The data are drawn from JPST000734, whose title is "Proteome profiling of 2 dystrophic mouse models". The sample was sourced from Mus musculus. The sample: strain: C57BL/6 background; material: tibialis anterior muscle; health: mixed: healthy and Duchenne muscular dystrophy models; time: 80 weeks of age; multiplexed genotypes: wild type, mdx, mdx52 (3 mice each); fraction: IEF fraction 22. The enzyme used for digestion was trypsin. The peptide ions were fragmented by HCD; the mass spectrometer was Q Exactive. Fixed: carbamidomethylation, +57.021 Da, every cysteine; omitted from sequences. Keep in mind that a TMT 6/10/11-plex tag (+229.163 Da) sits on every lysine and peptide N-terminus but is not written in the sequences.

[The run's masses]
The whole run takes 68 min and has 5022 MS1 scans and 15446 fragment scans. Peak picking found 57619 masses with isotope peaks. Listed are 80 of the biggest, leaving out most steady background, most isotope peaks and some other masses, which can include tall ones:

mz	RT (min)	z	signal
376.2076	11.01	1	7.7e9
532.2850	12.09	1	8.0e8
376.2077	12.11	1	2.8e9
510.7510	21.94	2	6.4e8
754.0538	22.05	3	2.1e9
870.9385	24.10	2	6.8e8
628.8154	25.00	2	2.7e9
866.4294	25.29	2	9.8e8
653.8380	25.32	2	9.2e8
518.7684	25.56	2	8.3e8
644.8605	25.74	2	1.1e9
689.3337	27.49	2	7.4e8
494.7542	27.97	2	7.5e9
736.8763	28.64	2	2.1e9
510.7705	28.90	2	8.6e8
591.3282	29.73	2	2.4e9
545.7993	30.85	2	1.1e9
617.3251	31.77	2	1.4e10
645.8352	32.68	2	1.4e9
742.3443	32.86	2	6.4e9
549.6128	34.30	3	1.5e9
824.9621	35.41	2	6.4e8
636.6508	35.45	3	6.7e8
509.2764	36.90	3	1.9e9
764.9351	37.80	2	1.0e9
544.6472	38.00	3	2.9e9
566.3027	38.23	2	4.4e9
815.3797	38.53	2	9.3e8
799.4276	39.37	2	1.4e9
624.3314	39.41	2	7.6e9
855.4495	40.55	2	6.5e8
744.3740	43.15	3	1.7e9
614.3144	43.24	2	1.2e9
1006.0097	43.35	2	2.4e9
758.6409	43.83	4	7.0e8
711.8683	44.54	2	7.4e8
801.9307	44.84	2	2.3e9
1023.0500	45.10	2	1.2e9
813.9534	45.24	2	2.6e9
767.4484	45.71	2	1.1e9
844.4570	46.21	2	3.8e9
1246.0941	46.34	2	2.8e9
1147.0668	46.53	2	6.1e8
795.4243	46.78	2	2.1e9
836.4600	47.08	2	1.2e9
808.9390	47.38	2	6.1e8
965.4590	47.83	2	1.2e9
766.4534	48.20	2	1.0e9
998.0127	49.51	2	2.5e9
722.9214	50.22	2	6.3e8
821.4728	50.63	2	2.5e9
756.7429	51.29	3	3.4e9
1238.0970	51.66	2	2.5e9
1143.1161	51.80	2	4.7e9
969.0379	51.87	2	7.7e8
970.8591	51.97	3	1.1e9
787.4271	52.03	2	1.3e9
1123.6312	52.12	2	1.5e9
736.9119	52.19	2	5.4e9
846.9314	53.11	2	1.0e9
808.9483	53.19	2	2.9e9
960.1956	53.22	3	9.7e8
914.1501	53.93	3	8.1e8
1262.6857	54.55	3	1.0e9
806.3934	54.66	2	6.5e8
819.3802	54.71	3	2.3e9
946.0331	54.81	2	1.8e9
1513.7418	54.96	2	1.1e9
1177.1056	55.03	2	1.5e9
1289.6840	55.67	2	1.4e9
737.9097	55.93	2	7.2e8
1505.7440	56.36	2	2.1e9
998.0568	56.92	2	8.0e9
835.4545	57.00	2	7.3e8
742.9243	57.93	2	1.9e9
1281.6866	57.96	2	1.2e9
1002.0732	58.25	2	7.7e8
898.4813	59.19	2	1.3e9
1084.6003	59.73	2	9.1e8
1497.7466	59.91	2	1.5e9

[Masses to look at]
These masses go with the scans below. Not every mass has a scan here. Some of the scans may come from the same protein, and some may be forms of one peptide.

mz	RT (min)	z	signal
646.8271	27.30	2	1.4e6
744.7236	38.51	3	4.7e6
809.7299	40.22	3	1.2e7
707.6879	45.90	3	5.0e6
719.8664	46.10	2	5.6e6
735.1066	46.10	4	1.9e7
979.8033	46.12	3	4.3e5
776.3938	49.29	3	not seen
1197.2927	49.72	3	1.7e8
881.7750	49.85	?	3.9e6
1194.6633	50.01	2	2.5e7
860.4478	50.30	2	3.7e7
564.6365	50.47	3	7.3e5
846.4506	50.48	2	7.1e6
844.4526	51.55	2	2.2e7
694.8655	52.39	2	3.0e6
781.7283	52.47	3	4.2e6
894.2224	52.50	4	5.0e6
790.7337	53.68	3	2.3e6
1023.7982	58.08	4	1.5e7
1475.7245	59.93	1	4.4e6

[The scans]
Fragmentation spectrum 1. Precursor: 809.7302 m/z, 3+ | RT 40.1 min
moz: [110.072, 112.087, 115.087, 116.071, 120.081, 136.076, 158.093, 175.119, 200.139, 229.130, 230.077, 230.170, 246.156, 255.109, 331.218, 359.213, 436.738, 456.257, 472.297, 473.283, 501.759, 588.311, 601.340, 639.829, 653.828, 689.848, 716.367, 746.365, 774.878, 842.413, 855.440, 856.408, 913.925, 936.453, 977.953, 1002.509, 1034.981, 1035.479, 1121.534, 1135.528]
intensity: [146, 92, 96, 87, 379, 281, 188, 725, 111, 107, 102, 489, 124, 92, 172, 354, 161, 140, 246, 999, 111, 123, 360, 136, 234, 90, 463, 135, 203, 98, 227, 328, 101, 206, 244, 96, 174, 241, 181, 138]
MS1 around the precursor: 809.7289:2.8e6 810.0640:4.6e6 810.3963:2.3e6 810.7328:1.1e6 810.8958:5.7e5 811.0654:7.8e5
Peak assignments: 175.119 -> y1 +R, 246.156 -> y2 +A, 473.283 -> y4 +NI, 588.311 -> y5 +D, 936.453 -> y8 +GYQ, 1121.534 -> y10 +AN, 913.925 -> y16(2+), 359.213 -> b1 +E, 472.297 -> b2 +L, 601.340 -> b3 +E, 716.367 -> b4 +D, 436.738 -> b5(2+) +R, 653.828 -> b9(2+), 746.365 -> b11(2+) +AN, 774.878 -> b12(2+) +G, 856.408 -> b13(2+) +Y, 977.953 -> b15(2+) +QD, 1034.981 -> b16(2+) +N, 158.093 -> y1-17, 229.130 -> y2-17, 456.257 -> y4-17, 855.440 -> b5-17, 1002.509 -> b6-17, 501.759 -> b6-17(2+), 331.218 -> a1, 230.077 -> int(DN), 112.087 -> imm(R-17), 120.081 -> imm(F), 136.076 -> imm(Y), 230.170 -> cleaved tag, 1035.479 -> b16(2+) 13C
Match: ELEDRFASEANGYQDNIAR
Conf.: 0.99

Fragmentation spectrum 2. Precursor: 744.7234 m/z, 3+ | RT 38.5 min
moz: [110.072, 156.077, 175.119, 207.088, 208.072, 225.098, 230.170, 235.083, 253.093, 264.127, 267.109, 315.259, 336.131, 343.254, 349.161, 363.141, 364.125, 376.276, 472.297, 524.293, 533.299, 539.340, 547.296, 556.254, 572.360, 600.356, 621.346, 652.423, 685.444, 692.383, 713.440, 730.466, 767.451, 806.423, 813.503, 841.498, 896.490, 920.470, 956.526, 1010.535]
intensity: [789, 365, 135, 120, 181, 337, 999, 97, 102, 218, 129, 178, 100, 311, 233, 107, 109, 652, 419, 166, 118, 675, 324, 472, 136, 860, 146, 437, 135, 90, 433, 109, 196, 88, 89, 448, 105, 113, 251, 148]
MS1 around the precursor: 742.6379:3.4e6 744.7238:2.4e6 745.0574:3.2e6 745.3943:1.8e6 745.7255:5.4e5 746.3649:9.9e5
Peak assignments: 376.276 -> y1 +K, 539.340 -> y2 +Y, 652.423 -> y3 +I, 767.451 -> y4 +D, 896.490 -> y5 +E, 1010.535 -> y6 +N, 343.254 -> b1 +I, 472.297 -> b2 +E, 600.356 -> b3 +Q, 713.440 -> b4 +L, 841.498 -> b5 +Q, 956.526 -> b6 +N(deam), 547.296 -> b7(2+) +H, 315.259 -> a1, 572.360 -> a3, 685.444 -> a4, 813.503 -> a5, 225.098 -> int(N(deam)H-28), 253.093 -> int(N(deam)H), 267.109 -> int(HE), 110.072 -> imm(H), 230.170 -> cleaved tag
Match: IEQLQN(deam)HENEDIYK
Conf.: 0.98

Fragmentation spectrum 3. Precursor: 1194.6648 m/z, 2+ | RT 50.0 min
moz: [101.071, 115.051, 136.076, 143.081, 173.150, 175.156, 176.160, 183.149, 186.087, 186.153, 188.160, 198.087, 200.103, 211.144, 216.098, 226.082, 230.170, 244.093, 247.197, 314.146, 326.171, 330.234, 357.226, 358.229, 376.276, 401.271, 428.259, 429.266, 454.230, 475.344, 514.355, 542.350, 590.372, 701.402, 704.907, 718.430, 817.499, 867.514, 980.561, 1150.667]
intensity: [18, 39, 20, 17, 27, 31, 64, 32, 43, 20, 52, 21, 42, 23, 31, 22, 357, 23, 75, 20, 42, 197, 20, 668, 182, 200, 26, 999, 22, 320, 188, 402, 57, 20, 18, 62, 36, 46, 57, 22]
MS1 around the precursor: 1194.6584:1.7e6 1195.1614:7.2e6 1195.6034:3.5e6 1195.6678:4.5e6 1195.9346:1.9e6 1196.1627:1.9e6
Peak assignments: 376.276 -> y1 +K, 475.344 -> y2 +V, 590.372 -> y3 +D, 718.430 -> y4 +Q, 817.499 -> y5 +V, 980.561 -> y6 +Y, 1150.667 -> y8 +GI, 358.229 -> b1 +Q, 429.266 -> b2 +A, 542.350 -> b3 +I, 867.514 -> b6 +PLD, 701.402 -> y4-17, 330.234 -> a1, 401.271 -> a2, 514.355 -> a3, 183.149 -> int(IP-28), 211.144 -> int(IP), 216.098 -> int(DQ-28), 244.093 -> int(DQ), 326.171 -> int(PLD), 454.230 -> int(PLDQ), 101.071 -> imm(Q), 136.076 -> imm(Y), 230.170 -> cleaved tag
Match: QAIPLDQNEGIYVQDVK
Conf.: 0.99

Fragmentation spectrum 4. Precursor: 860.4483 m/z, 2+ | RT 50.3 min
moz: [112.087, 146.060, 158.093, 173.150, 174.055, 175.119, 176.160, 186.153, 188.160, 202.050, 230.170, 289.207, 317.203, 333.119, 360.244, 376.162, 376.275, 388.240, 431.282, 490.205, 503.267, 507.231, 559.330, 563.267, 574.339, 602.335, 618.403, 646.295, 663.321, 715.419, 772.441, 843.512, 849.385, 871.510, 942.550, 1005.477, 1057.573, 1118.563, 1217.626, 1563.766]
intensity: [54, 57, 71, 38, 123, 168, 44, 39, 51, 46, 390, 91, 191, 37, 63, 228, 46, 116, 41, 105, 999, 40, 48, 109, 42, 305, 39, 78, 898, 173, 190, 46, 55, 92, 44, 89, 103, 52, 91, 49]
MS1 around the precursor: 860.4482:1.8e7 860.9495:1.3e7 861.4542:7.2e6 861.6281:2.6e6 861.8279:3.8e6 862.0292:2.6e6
Peak assignments: 175.119 -> y1 +R, 507.231 -> y4 +GGW(diox), 663.321 -> y6 +GV, 849.385 -> y8 +AD, 1005.477 -> y10 +GV, 1118.563 -> y11 +L, 1217.626 -> y12 +V, 317.203 -> b1 +S, 388.240 -> b2 +A, 503.267 -> b3 +D, 602.335 -> b4 +V, 715.419 -> b5 +L, 772.441 -> b6 +G, 871.510 -> b7 +V, 942.550 -> b8 +A, 1057.573 -> b9 +D, 158.093 -> y1-17, 376.162 -> y2-17, 490.205 -> y4-17, 646.295 -> y6-17, 289.207 -> a1, 360.244 -> a2, 574.339 -> a4, 843.512 -> a7, 333.119 -> int(GGW(diox)), 112.087 -> imm(R-17), 230.170 -> cleaved tag
Match: SADVLGVADGVGGW(diox)R
Conf.: 0.90

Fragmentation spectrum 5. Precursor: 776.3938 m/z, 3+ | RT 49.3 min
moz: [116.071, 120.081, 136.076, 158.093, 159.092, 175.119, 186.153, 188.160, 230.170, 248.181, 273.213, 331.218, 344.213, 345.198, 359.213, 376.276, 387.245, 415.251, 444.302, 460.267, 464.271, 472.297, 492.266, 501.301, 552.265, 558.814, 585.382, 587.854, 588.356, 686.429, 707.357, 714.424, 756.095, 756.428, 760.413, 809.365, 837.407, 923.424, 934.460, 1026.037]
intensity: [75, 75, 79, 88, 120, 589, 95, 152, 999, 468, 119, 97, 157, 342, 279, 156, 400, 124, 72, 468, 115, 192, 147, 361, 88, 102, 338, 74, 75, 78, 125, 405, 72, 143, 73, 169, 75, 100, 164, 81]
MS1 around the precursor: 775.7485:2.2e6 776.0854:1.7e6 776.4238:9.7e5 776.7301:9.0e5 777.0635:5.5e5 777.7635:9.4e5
Peak assignments: 175.119 -> y1 +R, 460.267 -> y3 +WV, 345.198 -> b1 +D, 492.266 -> b2 +F, 809.365 -> b4 +W(ox)D, 934.460 -> b11(2+), 158.093 -> y1-17, 464.271 -> a2, 588.356 -> int(KET), 120.081 -> imm(F), 159.092 -> imm(W), 230.170 -> cleaved tag
Match: DFW(ox)DNLEKETDWVR
Conf.: 0.40

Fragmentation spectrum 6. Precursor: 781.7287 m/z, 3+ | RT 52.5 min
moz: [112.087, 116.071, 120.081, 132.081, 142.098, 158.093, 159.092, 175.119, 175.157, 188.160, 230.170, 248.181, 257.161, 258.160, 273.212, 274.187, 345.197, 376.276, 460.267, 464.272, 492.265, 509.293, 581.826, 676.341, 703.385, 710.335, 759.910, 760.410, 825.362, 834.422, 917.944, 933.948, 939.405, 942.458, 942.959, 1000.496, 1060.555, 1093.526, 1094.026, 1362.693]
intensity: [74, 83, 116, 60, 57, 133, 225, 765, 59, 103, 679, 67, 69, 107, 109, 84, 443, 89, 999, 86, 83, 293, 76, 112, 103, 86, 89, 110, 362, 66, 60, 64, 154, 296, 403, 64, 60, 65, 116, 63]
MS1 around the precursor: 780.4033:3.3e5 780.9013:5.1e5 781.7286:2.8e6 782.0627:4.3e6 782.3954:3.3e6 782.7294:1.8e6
Peak assignments: 175.119 -> y1 +R, 274.187 -> y2 +V, 460.267 -> y3 +W, 676.341 -> y5 +TD, 581.826 -> y7(2+) +KE, 759.910 -> y10(2+) +NLE, 345.197 -> b1 +D, 492.265 -> b2 +F, 710.335 -> b3 +W(diox), 825.362 -> b4 +D, 939.405 -> b5 +N, 834.422 -> b9(2+), 942.458 -> b11(2+) +TD, 158.093 -> y1-17, 257.161 -> y2-17, 917.944 -> y12-17(2+), 933.948 -> b11-17(2+), 464.272 -> a2, 703.385 -> int(KETD), 112.087 -> imm(R-17), 120.081 -> imm(F), 159.092 -> imm(W), 230.170 -> cleaved tag, 760.410 -> y10(2+) 13C, 942.959 -> b11(2+) 13C
Match: DFW(diox)DNLEKETDWVR
Conf.: 0.90

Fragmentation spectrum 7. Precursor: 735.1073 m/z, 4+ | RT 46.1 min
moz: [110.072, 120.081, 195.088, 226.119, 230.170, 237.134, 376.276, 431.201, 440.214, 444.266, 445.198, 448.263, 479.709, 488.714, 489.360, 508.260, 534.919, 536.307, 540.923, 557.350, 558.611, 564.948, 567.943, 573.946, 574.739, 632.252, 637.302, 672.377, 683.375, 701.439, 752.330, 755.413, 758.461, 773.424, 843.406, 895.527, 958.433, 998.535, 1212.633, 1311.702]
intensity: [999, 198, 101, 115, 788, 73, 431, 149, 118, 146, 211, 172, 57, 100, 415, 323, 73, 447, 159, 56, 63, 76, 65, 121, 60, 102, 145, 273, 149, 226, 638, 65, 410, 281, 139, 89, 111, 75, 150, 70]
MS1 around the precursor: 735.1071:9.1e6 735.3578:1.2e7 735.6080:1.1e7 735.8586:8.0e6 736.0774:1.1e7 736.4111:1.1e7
Peak assignments: 376.276 -> y1 +K, 536.307 -> y2 +C, 683.375 -> y3 +F, 843.406 -> y4 +C, 958.433 -> y5 +D, 508.260 -> b2 +YD, 637.302 -> b3 +E, 752.330 -> b4 +D, 445.198 -> b5(2+) +H, 488.714 -> b6(2+) +S, 574.739 -> b8(2+) +GD, 632.252 -> b9(2+) +D, 540.923 -> b10(3+) +K, 573.946 -> b11(3+) +V, 479.709 -> b6-18(2+), 110.072 -> imm(H), 120.081 -> imm(F), 230.170 -> cleaved tag
Match: YDEDHSGDDKVFLDCFCK
Conf.: 0.99
Probably co-isolated: VDIDTPQVDVHGPDLK, charge 3, m/z 736.08; its peaks: 444.266 -> b2, 489.360 -> y2, 557.350 -> b3, 672.377 -> b4, 701.439 -> y4, 758.461 -> y5, 773.424 -> b5, 998.535 -> b7, 1212.633 -> b9, 1311.702 -> b10

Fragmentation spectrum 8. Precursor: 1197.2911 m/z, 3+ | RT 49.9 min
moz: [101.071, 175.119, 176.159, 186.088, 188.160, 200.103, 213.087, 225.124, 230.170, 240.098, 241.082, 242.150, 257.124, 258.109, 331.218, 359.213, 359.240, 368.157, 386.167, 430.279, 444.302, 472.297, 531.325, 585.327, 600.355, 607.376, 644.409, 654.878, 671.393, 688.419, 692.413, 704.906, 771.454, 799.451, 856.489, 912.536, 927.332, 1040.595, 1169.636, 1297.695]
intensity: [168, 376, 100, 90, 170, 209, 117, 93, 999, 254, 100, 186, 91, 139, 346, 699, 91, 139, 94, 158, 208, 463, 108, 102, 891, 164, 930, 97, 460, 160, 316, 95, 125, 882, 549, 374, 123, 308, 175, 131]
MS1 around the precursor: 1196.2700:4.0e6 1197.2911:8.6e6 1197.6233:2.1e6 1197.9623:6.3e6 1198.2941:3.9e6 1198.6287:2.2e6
Peak assignments: 175.119 -> y1 +R, 359.240 -> y3 +AL, 430.279 -> y4 +A, 531.325 -> y5 +T, 644.409 -> y6 +L, 856.489 -> y8 +PD, 607.376 -> y9(2+) +K, 359.213 -> b1 +E, 472.297 -> b2 +L, 600.355 -> b3 +Q, 671.393 -> b4 +A, 799.451 -> b5 +Q, 912.536 -> b6 +L, 1040.595 -> b7 +Q, 1169.636 -> b8 +E, 1297.695 -> b9 +Q, 331.218 -> a1, 444.302 -> a2, 771.454 -> a5, 200.103 -> int(QA), 213.087 -> int(PD), 240.098 -> int(QE-18), 242.150 -> int(LQ), 257.124 -> int(QQ), 258.109 -> int(QE), 368.157 -> int(QEQ-18), 386.167 -> int(QEQ), 101.071 -> imm(Q), 230.170 -> cleaved tag
Match: ELQAQLQEQQVQVEM(ox)DM(ox)SKPDLTAALR
Conf.: 0.99

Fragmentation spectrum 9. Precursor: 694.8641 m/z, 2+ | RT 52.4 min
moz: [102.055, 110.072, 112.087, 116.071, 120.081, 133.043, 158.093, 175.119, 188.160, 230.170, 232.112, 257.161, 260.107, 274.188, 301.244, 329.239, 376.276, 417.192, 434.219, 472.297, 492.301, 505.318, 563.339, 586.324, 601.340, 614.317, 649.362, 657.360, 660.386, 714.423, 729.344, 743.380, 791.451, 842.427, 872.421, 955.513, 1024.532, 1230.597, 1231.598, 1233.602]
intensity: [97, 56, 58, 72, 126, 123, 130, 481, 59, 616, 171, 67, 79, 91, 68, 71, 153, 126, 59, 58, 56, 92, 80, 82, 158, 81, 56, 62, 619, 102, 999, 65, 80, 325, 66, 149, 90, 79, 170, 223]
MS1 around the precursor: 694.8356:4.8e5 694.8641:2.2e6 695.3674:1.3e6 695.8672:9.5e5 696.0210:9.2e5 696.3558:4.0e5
Peak assignments: 175.119 -> y1 +R, 274.188 -> y2 +V, 434.219 -> y3 +C, 660.386 -> y5 +IL, 329.239 -> b1 +V, 614.317 -> b4 +D(-h2o)GM, 729.344 -> b5 +D, 842.427 -> b6 +I, 955.513 -> b7 +L, 158.093 -> y1-17, 257.161 -> y2-17, 417.192 -> y3-17, 301.244 -> a1, 586.324 -> a4, 232.112 -> int(CV-28), 260.107 -> int(CV), 112.087 -> imm(R-17), 133.043 -> imm(C(cam)), 230.170 -> cleaved tag
Match: VD(-h2o)GMDILCVR
Conf.: 0.80

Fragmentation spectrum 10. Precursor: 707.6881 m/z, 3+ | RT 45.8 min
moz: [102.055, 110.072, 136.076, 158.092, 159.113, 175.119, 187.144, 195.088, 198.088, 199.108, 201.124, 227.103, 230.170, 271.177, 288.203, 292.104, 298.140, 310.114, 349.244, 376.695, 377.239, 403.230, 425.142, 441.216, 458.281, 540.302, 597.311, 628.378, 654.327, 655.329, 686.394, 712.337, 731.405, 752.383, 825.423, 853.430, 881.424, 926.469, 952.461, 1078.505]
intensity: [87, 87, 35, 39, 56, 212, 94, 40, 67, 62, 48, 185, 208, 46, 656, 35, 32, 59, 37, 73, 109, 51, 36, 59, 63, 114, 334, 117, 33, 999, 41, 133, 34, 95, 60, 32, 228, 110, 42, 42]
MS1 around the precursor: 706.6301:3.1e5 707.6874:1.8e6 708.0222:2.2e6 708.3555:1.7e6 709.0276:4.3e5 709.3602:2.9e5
Peak assignments: 175.119 -> y1 +R, 288.203 -> y2 +L, 403.230 -> y3 +D, 597.311 -> y5 +GH, 712.337 -> y6 +D, 825.423 -> y7 +L, 926.469 -> y8 +T, 377.239 -> b1 +F, 540.302 -> b2 +Y, 655.329 -> b3 +D, 752.383 -> b4 +P, 881.424 -> b5 +E, 952.461 -> b6 +A, 158.092 -> y1-17, 271.177 -> y2-17, 1078.505 -> b8-18, 349.244 -> a1, 853.430 -> a5, 195.088 -> int(GH), 199.108 -> int(PE-28), 201.124 -> int(VT), 227.103 -> int(PE), 298.140 -> int(PEA), 310.114 -> int(DGH), 425.142 -> int(DGHD), 102.055 -> imm(E), 110.072 -> imm(H), 136.076 -> imm(Y), 230.170 -> cleaved tag
Match: FYDPEAGSVTLDGHDLR
Conf.: 0.99

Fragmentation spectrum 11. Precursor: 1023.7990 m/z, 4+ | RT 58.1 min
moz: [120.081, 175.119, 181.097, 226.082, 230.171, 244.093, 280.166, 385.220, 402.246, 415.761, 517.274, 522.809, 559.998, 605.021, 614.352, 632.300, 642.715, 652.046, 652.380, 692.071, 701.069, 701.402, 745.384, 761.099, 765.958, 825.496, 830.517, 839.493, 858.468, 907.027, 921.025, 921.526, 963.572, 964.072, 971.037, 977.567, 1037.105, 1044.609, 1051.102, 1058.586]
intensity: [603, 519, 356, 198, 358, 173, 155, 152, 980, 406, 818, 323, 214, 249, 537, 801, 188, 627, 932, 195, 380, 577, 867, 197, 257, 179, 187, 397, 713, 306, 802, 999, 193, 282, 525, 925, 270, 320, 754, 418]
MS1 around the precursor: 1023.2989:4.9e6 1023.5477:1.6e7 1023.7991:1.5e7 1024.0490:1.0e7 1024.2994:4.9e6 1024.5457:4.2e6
Peak assignments: 175.119 -> y1 +R, 402.246 -> y3 +NI, 517.274 -> y4 +D, 632.300 -> y5 +D, 745.384 -> y6 +L, 858.468 -> y7 +L, 1058.586 -> y9 +SL, 830.517 -> b3 +QKD, 415.761 -> b3(2+), 1044.609 -> b5 +VD, 522.809 -> b5(2+), 765.958 -> b7(2+) +KE, 839.493 -> b8(2+) +F, 559.998 -> b8(3+), 921.025 -> b9(2+) +Y, 614.352 -> b9(3+), 977.567 -> b10(2+) +L, 652.046 -> b10(3+), 1051.102 -> b11(2+) +F, 701.069 -> b11(3+), 385.220 -> y3-17, 226.082 -> int(EN-18), 244.093 -> int(EN), 701.402 -> int(VDKE), 120.081 -> imm(F), 230.171 -> cleaved tag, 652.380 -> b10(3+) 13C, 921.526 -> b9(2+) 13C
Match: QKDVDKEFYLFPTVFDENESLLLDDNIR via the M+2 peak
Conf.: 0.98

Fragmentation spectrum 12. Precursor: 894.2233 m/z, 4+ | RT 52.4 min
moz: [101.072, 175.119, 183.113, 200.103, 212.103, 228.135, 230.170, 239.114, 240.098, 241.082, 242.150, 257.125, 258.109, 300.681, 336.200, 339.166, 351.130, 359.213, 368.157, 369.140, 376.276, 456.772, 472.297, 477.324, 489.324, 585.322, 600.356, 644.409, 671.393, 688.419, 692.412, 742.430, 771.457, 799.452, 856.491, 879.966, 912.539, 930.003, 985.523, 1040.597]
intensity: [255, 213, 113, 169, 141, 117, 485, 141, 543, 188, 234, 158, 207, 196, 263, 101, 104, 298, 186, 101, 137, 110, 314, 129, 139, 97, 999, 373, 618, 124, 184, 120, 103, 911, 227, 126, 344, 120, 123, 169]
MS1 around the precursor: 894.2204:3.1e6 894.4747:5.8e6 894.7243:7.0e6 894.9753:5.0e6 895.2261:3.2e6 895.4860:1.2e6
Peak assignments: 175.119 -> y1 +R, 644.409 -> y6, 856.491 -> y8 +PD, 359.213 -> b1 +E, 472.297 -> b2 +L, 600.356 -> b3 +Q, 671.393 -> b4 +A, 799.452 -> b5 +Q, 912.539 -> b6 +L, 1040.597 -> b7 +Q, 771.457 -> a5, 200.103 -> int(QA), 228.135 -> int(QV), 240.098 -> int(QE-18), 242.150 -> int(LQ), 257.125 -> int(QQ), 258.109 -> int(QE), 101.072 -> imm(Q), 230.170 -> cleaved tag
Match: ELQAQLQEQQVQVEMDM(ox)SKPDLTAALR
Conf.: 0.50
Also possible: ELQAQLQEQQVQVEM(ox)DMSKPDLTAALR [0.40]
Too few site-determining ions to place the modification firmly.

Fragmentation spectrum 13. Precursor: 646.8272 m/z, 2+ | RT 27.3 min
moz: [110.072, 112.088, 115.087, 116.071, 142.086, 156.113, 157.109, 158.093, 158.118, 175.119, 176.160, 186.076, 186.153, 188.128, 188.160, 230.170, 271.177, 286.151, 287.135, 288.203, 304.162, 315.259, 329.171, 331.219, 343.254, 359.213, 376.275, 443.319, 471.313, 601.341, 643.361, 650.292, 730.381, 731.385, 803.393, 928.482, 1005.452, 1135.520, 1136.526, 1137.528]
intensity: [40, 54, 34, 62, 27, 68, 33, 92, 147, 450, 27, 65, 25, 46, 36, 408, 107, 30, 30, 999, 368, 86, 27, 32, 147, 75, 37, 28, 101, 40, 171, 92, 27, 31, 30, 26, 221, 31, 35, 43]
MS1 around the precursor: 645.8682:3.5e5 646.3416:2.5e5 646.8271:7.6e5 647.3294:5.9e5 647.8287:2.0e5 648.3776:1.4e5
Peak assignments: 175.119 -> y1 +R, 288.203 -> y2 +L, 650.292 -> y5 +CSD, 343.254 -> b1 +L, 471.313 -> b2 +Q, 643.361 -> b4 +GD, 803.393 -> b5 +C, 1005.452 -> b7 +SD, 157.109 -> y1-18, 158.093 -> y1-17, 271.177 -> y2-17, 315.259 -> a1, 443.319 -> a2, 112.088 -> imm(R-17), 230.170 -> cleaved tag
Match: LQGDCSDLR
Conf.: 0.99

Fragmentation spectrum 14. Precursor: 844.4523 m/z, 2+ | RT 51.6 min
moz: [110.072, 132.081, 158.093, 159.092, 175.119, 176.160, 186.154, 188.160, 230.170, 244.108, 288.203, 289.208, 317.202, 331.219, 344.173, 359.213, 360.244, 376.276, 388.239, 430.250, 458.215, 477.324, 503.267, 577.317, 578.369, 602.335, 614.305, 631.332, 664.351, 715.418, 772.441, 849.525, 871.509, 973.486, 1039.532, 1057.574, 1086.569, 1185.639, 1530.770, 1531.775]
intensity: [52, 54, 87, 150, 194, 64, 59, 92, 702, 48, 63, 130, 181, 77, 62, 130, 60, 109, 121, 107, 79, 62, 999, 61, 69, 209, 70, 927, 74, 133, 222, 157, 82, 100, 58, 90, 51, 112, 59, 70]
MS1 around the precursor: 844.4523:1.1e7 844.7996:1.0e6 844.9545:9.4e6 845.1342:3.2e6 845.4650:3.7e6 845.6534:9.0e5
Against scan 4, this peptide measures about 31.99 Da lighter. The peaks in common include that scan's b2, b3, b4, b5, b6, b7, b9 and y1. Moved by the same mass: scan 4's y6 to 631.332, y10 to 973.486, y11 to 1086.569, y12 to 1185.639.
Peak assignments: 175.119 -> y1 +R, 631.332 -> y6, 973.486 -> y10, 1086.569 -> y11 +L, 1185.639 -> y12 +V, 317.202 -> b1 +S, 388.239 -> b2 +A, 503.267 -> b3 +D, 602.335 -> b4 +V, 715.418 -> b5 +L, 772.441 -> b6 +G, 871.509 -> b7 +V, 1057.574 -> b9 +AD, 158.093 -> y1-17, 344.173 -> y2-17, 458.215 -> y4-17, 614.305 -> y6-17, 289.208 -> a1, 360.244 -> a2, 244.108 -> int(GW), 159.092 -> imm(W), 230.170 -> cleaved tag
Match: SADVLGVADGVGGWR
Conf.: 0.99

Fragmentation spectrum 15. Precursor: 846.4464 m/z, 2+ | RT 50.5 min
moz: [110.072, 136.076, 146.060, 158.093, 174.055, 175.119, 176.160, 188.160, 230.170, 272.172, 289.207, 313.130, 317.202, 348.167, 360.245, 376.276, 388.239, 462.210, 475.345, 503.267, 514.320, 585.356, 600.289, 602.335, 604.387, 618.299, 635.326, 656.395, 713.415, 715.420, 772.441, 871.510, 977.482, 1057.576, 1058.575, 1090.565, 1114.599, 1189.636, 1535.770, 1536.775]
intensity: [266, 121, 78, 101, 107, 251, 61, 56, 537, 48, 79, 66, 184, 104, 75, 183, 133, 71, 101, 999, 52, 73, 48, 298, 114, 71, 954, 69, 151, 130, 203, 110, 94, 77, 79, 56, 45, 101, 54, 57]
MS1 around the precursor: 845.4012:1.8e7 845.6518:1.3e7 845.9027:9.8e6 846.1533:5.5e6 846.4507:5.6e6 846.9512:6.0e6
Relative to scan 14, the neutral mass is about 3.99 Da heavier. Shared peaks include that scan's b2, b3, b4, b5, b6, b7, b9 and y1. Shifted by that mass: scan 14's y6 to 635.326, y10 to 977.482, y11 to 1090.565, y12 to 1189.636.
Peak assignments: 175.119 -> y1 +R, 635.326 -> y6, 977.482 -> y10, 1090.565 -> y11 +L, 1189.636 -> y12 +V, 317.202 -> b1 +S, 388.239 -> b2 +A, 503.267 -> b3 +D, 602.335 -> b4 +V, 715.420 -> b5 +L, 772.441 -> b6 +G, 871.510 -> b7 +V, 1057.576 -> b9 +AD, 1114.599 -> b10 +G, 158.093 -> y1-17, 348.167 -> y2-17, 462.210 -> y4-17, 618.299 -> y6-17, 289.207 -> a1, 360.245 -> a2, 230.170 -> cleaved tag, 1058.575 -> b9 13C
Match: SADVLGVADGVGGW(kyn)R
Conf.: 0.90

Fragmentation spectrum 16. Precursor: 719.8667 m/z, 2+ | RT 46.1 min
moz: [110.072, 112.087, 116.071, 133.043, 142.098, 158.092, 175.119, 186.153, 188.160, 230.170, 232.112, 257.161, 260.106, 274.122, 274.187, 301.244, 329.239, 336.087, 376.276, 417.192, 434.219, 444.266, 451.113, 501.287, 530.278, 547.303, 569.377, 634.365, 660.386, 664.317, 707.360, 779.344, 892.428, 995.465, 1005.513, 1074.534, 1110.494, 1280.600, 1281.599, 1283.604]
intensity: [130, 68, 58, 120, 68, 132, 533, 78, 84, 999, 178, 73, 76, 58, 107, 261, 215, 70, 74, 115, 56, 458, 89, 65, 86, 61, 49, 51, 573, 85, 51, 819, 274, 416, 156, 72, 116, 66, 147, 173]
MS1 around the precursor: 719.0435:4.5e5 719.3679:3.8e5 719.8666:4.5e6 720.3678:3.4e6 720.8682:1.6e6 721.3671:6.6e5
Peak assignments: 175.119 -> y1 +R, 274.187 -> y2 +V, 434.219 -> y3 +C, 547.303 -> y4 +L, 660.386 -> y5 +I, 995.465 -> y8 +GM(diox)D, 1110.494 -> y9 +D, 329.239 -> b1 +V, 444.266 -> b2 +D, 501.287 -> b3 +G, 664.317 -> b4 +M(diox), 779.344 -> b5 +D, 892.428 -> b6 +I, 1005.513 -> b7 +L, 158.092 -> y1-17, 257.161 -> y2-17, 417.192 -> y3-17, 530.278 -> y4-17, 301.244 -> a1, 232.112 -> int(CV-28), 260.106 -> int(CV), 274.122 -> int(LC), 336.087 -> int(DGM(diox)), 451.113 -> int(DGM(diox)D), 112.087 -> imm(R-17), 133.043 -> imm(C(cam)), 230.170 -> cleaved tag
Match: VDGM(diox)DILCVR
Conf.: 0.90

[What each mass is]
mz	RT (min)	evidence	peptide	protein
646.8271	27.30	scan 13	LQGDCSDLR	Vwf
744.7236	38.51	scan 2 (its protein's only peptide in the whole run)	IEQLQN(deam)HENEDIYK	Kpna4 (rests on one peptide)
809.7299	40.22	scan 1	ELEDRFASEANGYQDNIAR	Des
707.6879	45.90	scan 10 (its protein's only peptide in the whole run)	FYDPEAGSVTLDGHDLR	Abcb8 (rests on one peptide)
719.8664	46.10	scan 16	VDGM(diox)DILCVR	Pdha1
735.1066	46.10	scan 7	YDEDHSGDDKVFLDCFCK	Ubr4
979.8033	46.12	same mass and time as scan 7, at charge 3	YDEDHSGDDKVFLDCFCK	Ubr4
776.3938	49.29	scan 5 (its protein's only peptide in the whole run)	DFW(ox)DNLEKETDWVR (only a guess)	Apoa1, if the peptide is right (rests on one peptide)
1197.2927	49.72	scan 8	ELQAQLQEQQVQVEM(ox)DM(ox)SKPDLTAALR	Des
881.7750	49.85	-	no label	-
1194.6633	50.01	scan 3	QAIPLDQNEGIYVQDVK	Mvp
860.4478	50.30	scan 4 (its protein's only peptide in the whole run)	SADVLGVADGVGGW(diox)R	Pptc7 (rests on one peptide)
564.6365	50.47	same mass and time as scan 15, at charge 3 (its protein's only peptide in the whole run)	SADVLGVADGVGGW(kyn)R	Pptc7 (rests on one peptide)
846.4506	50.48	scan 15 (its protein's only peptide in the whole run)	SADVLGVADGVGGW(kyn)R	Pptc7 (rests on one peptide)
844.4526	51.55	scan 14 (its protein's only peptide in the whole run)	SADVLGVADGVGGWR	Pptc7 (rests on one peptide)
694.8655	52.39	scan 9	VD(-h2o)GMDILCVR (uncertain)	Pdha1, if the peptide is right
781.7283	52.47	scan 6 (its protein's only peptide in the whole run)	DFW(diox)DNLEKETDWVR	Apoa1 (rests on one peptide)
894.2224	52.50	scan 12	ELQAQLQEQQVQVEMDM(ox)SKPDLTAALR (site uncertain)	Des
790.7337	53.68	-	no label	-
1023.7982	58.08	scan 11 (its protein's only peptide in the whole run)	QKDVDKEFYLFPTVFDENESLLLDDNIR via the M+2 peak	Cp (rests on one peptide)
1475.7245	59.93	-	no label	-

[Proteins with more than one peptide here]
- Scans 1, 8 and 12: 2 peptides of Desmin (Des, P31001). These scans cover residues 248-274 and 350-368 of its 469 residues.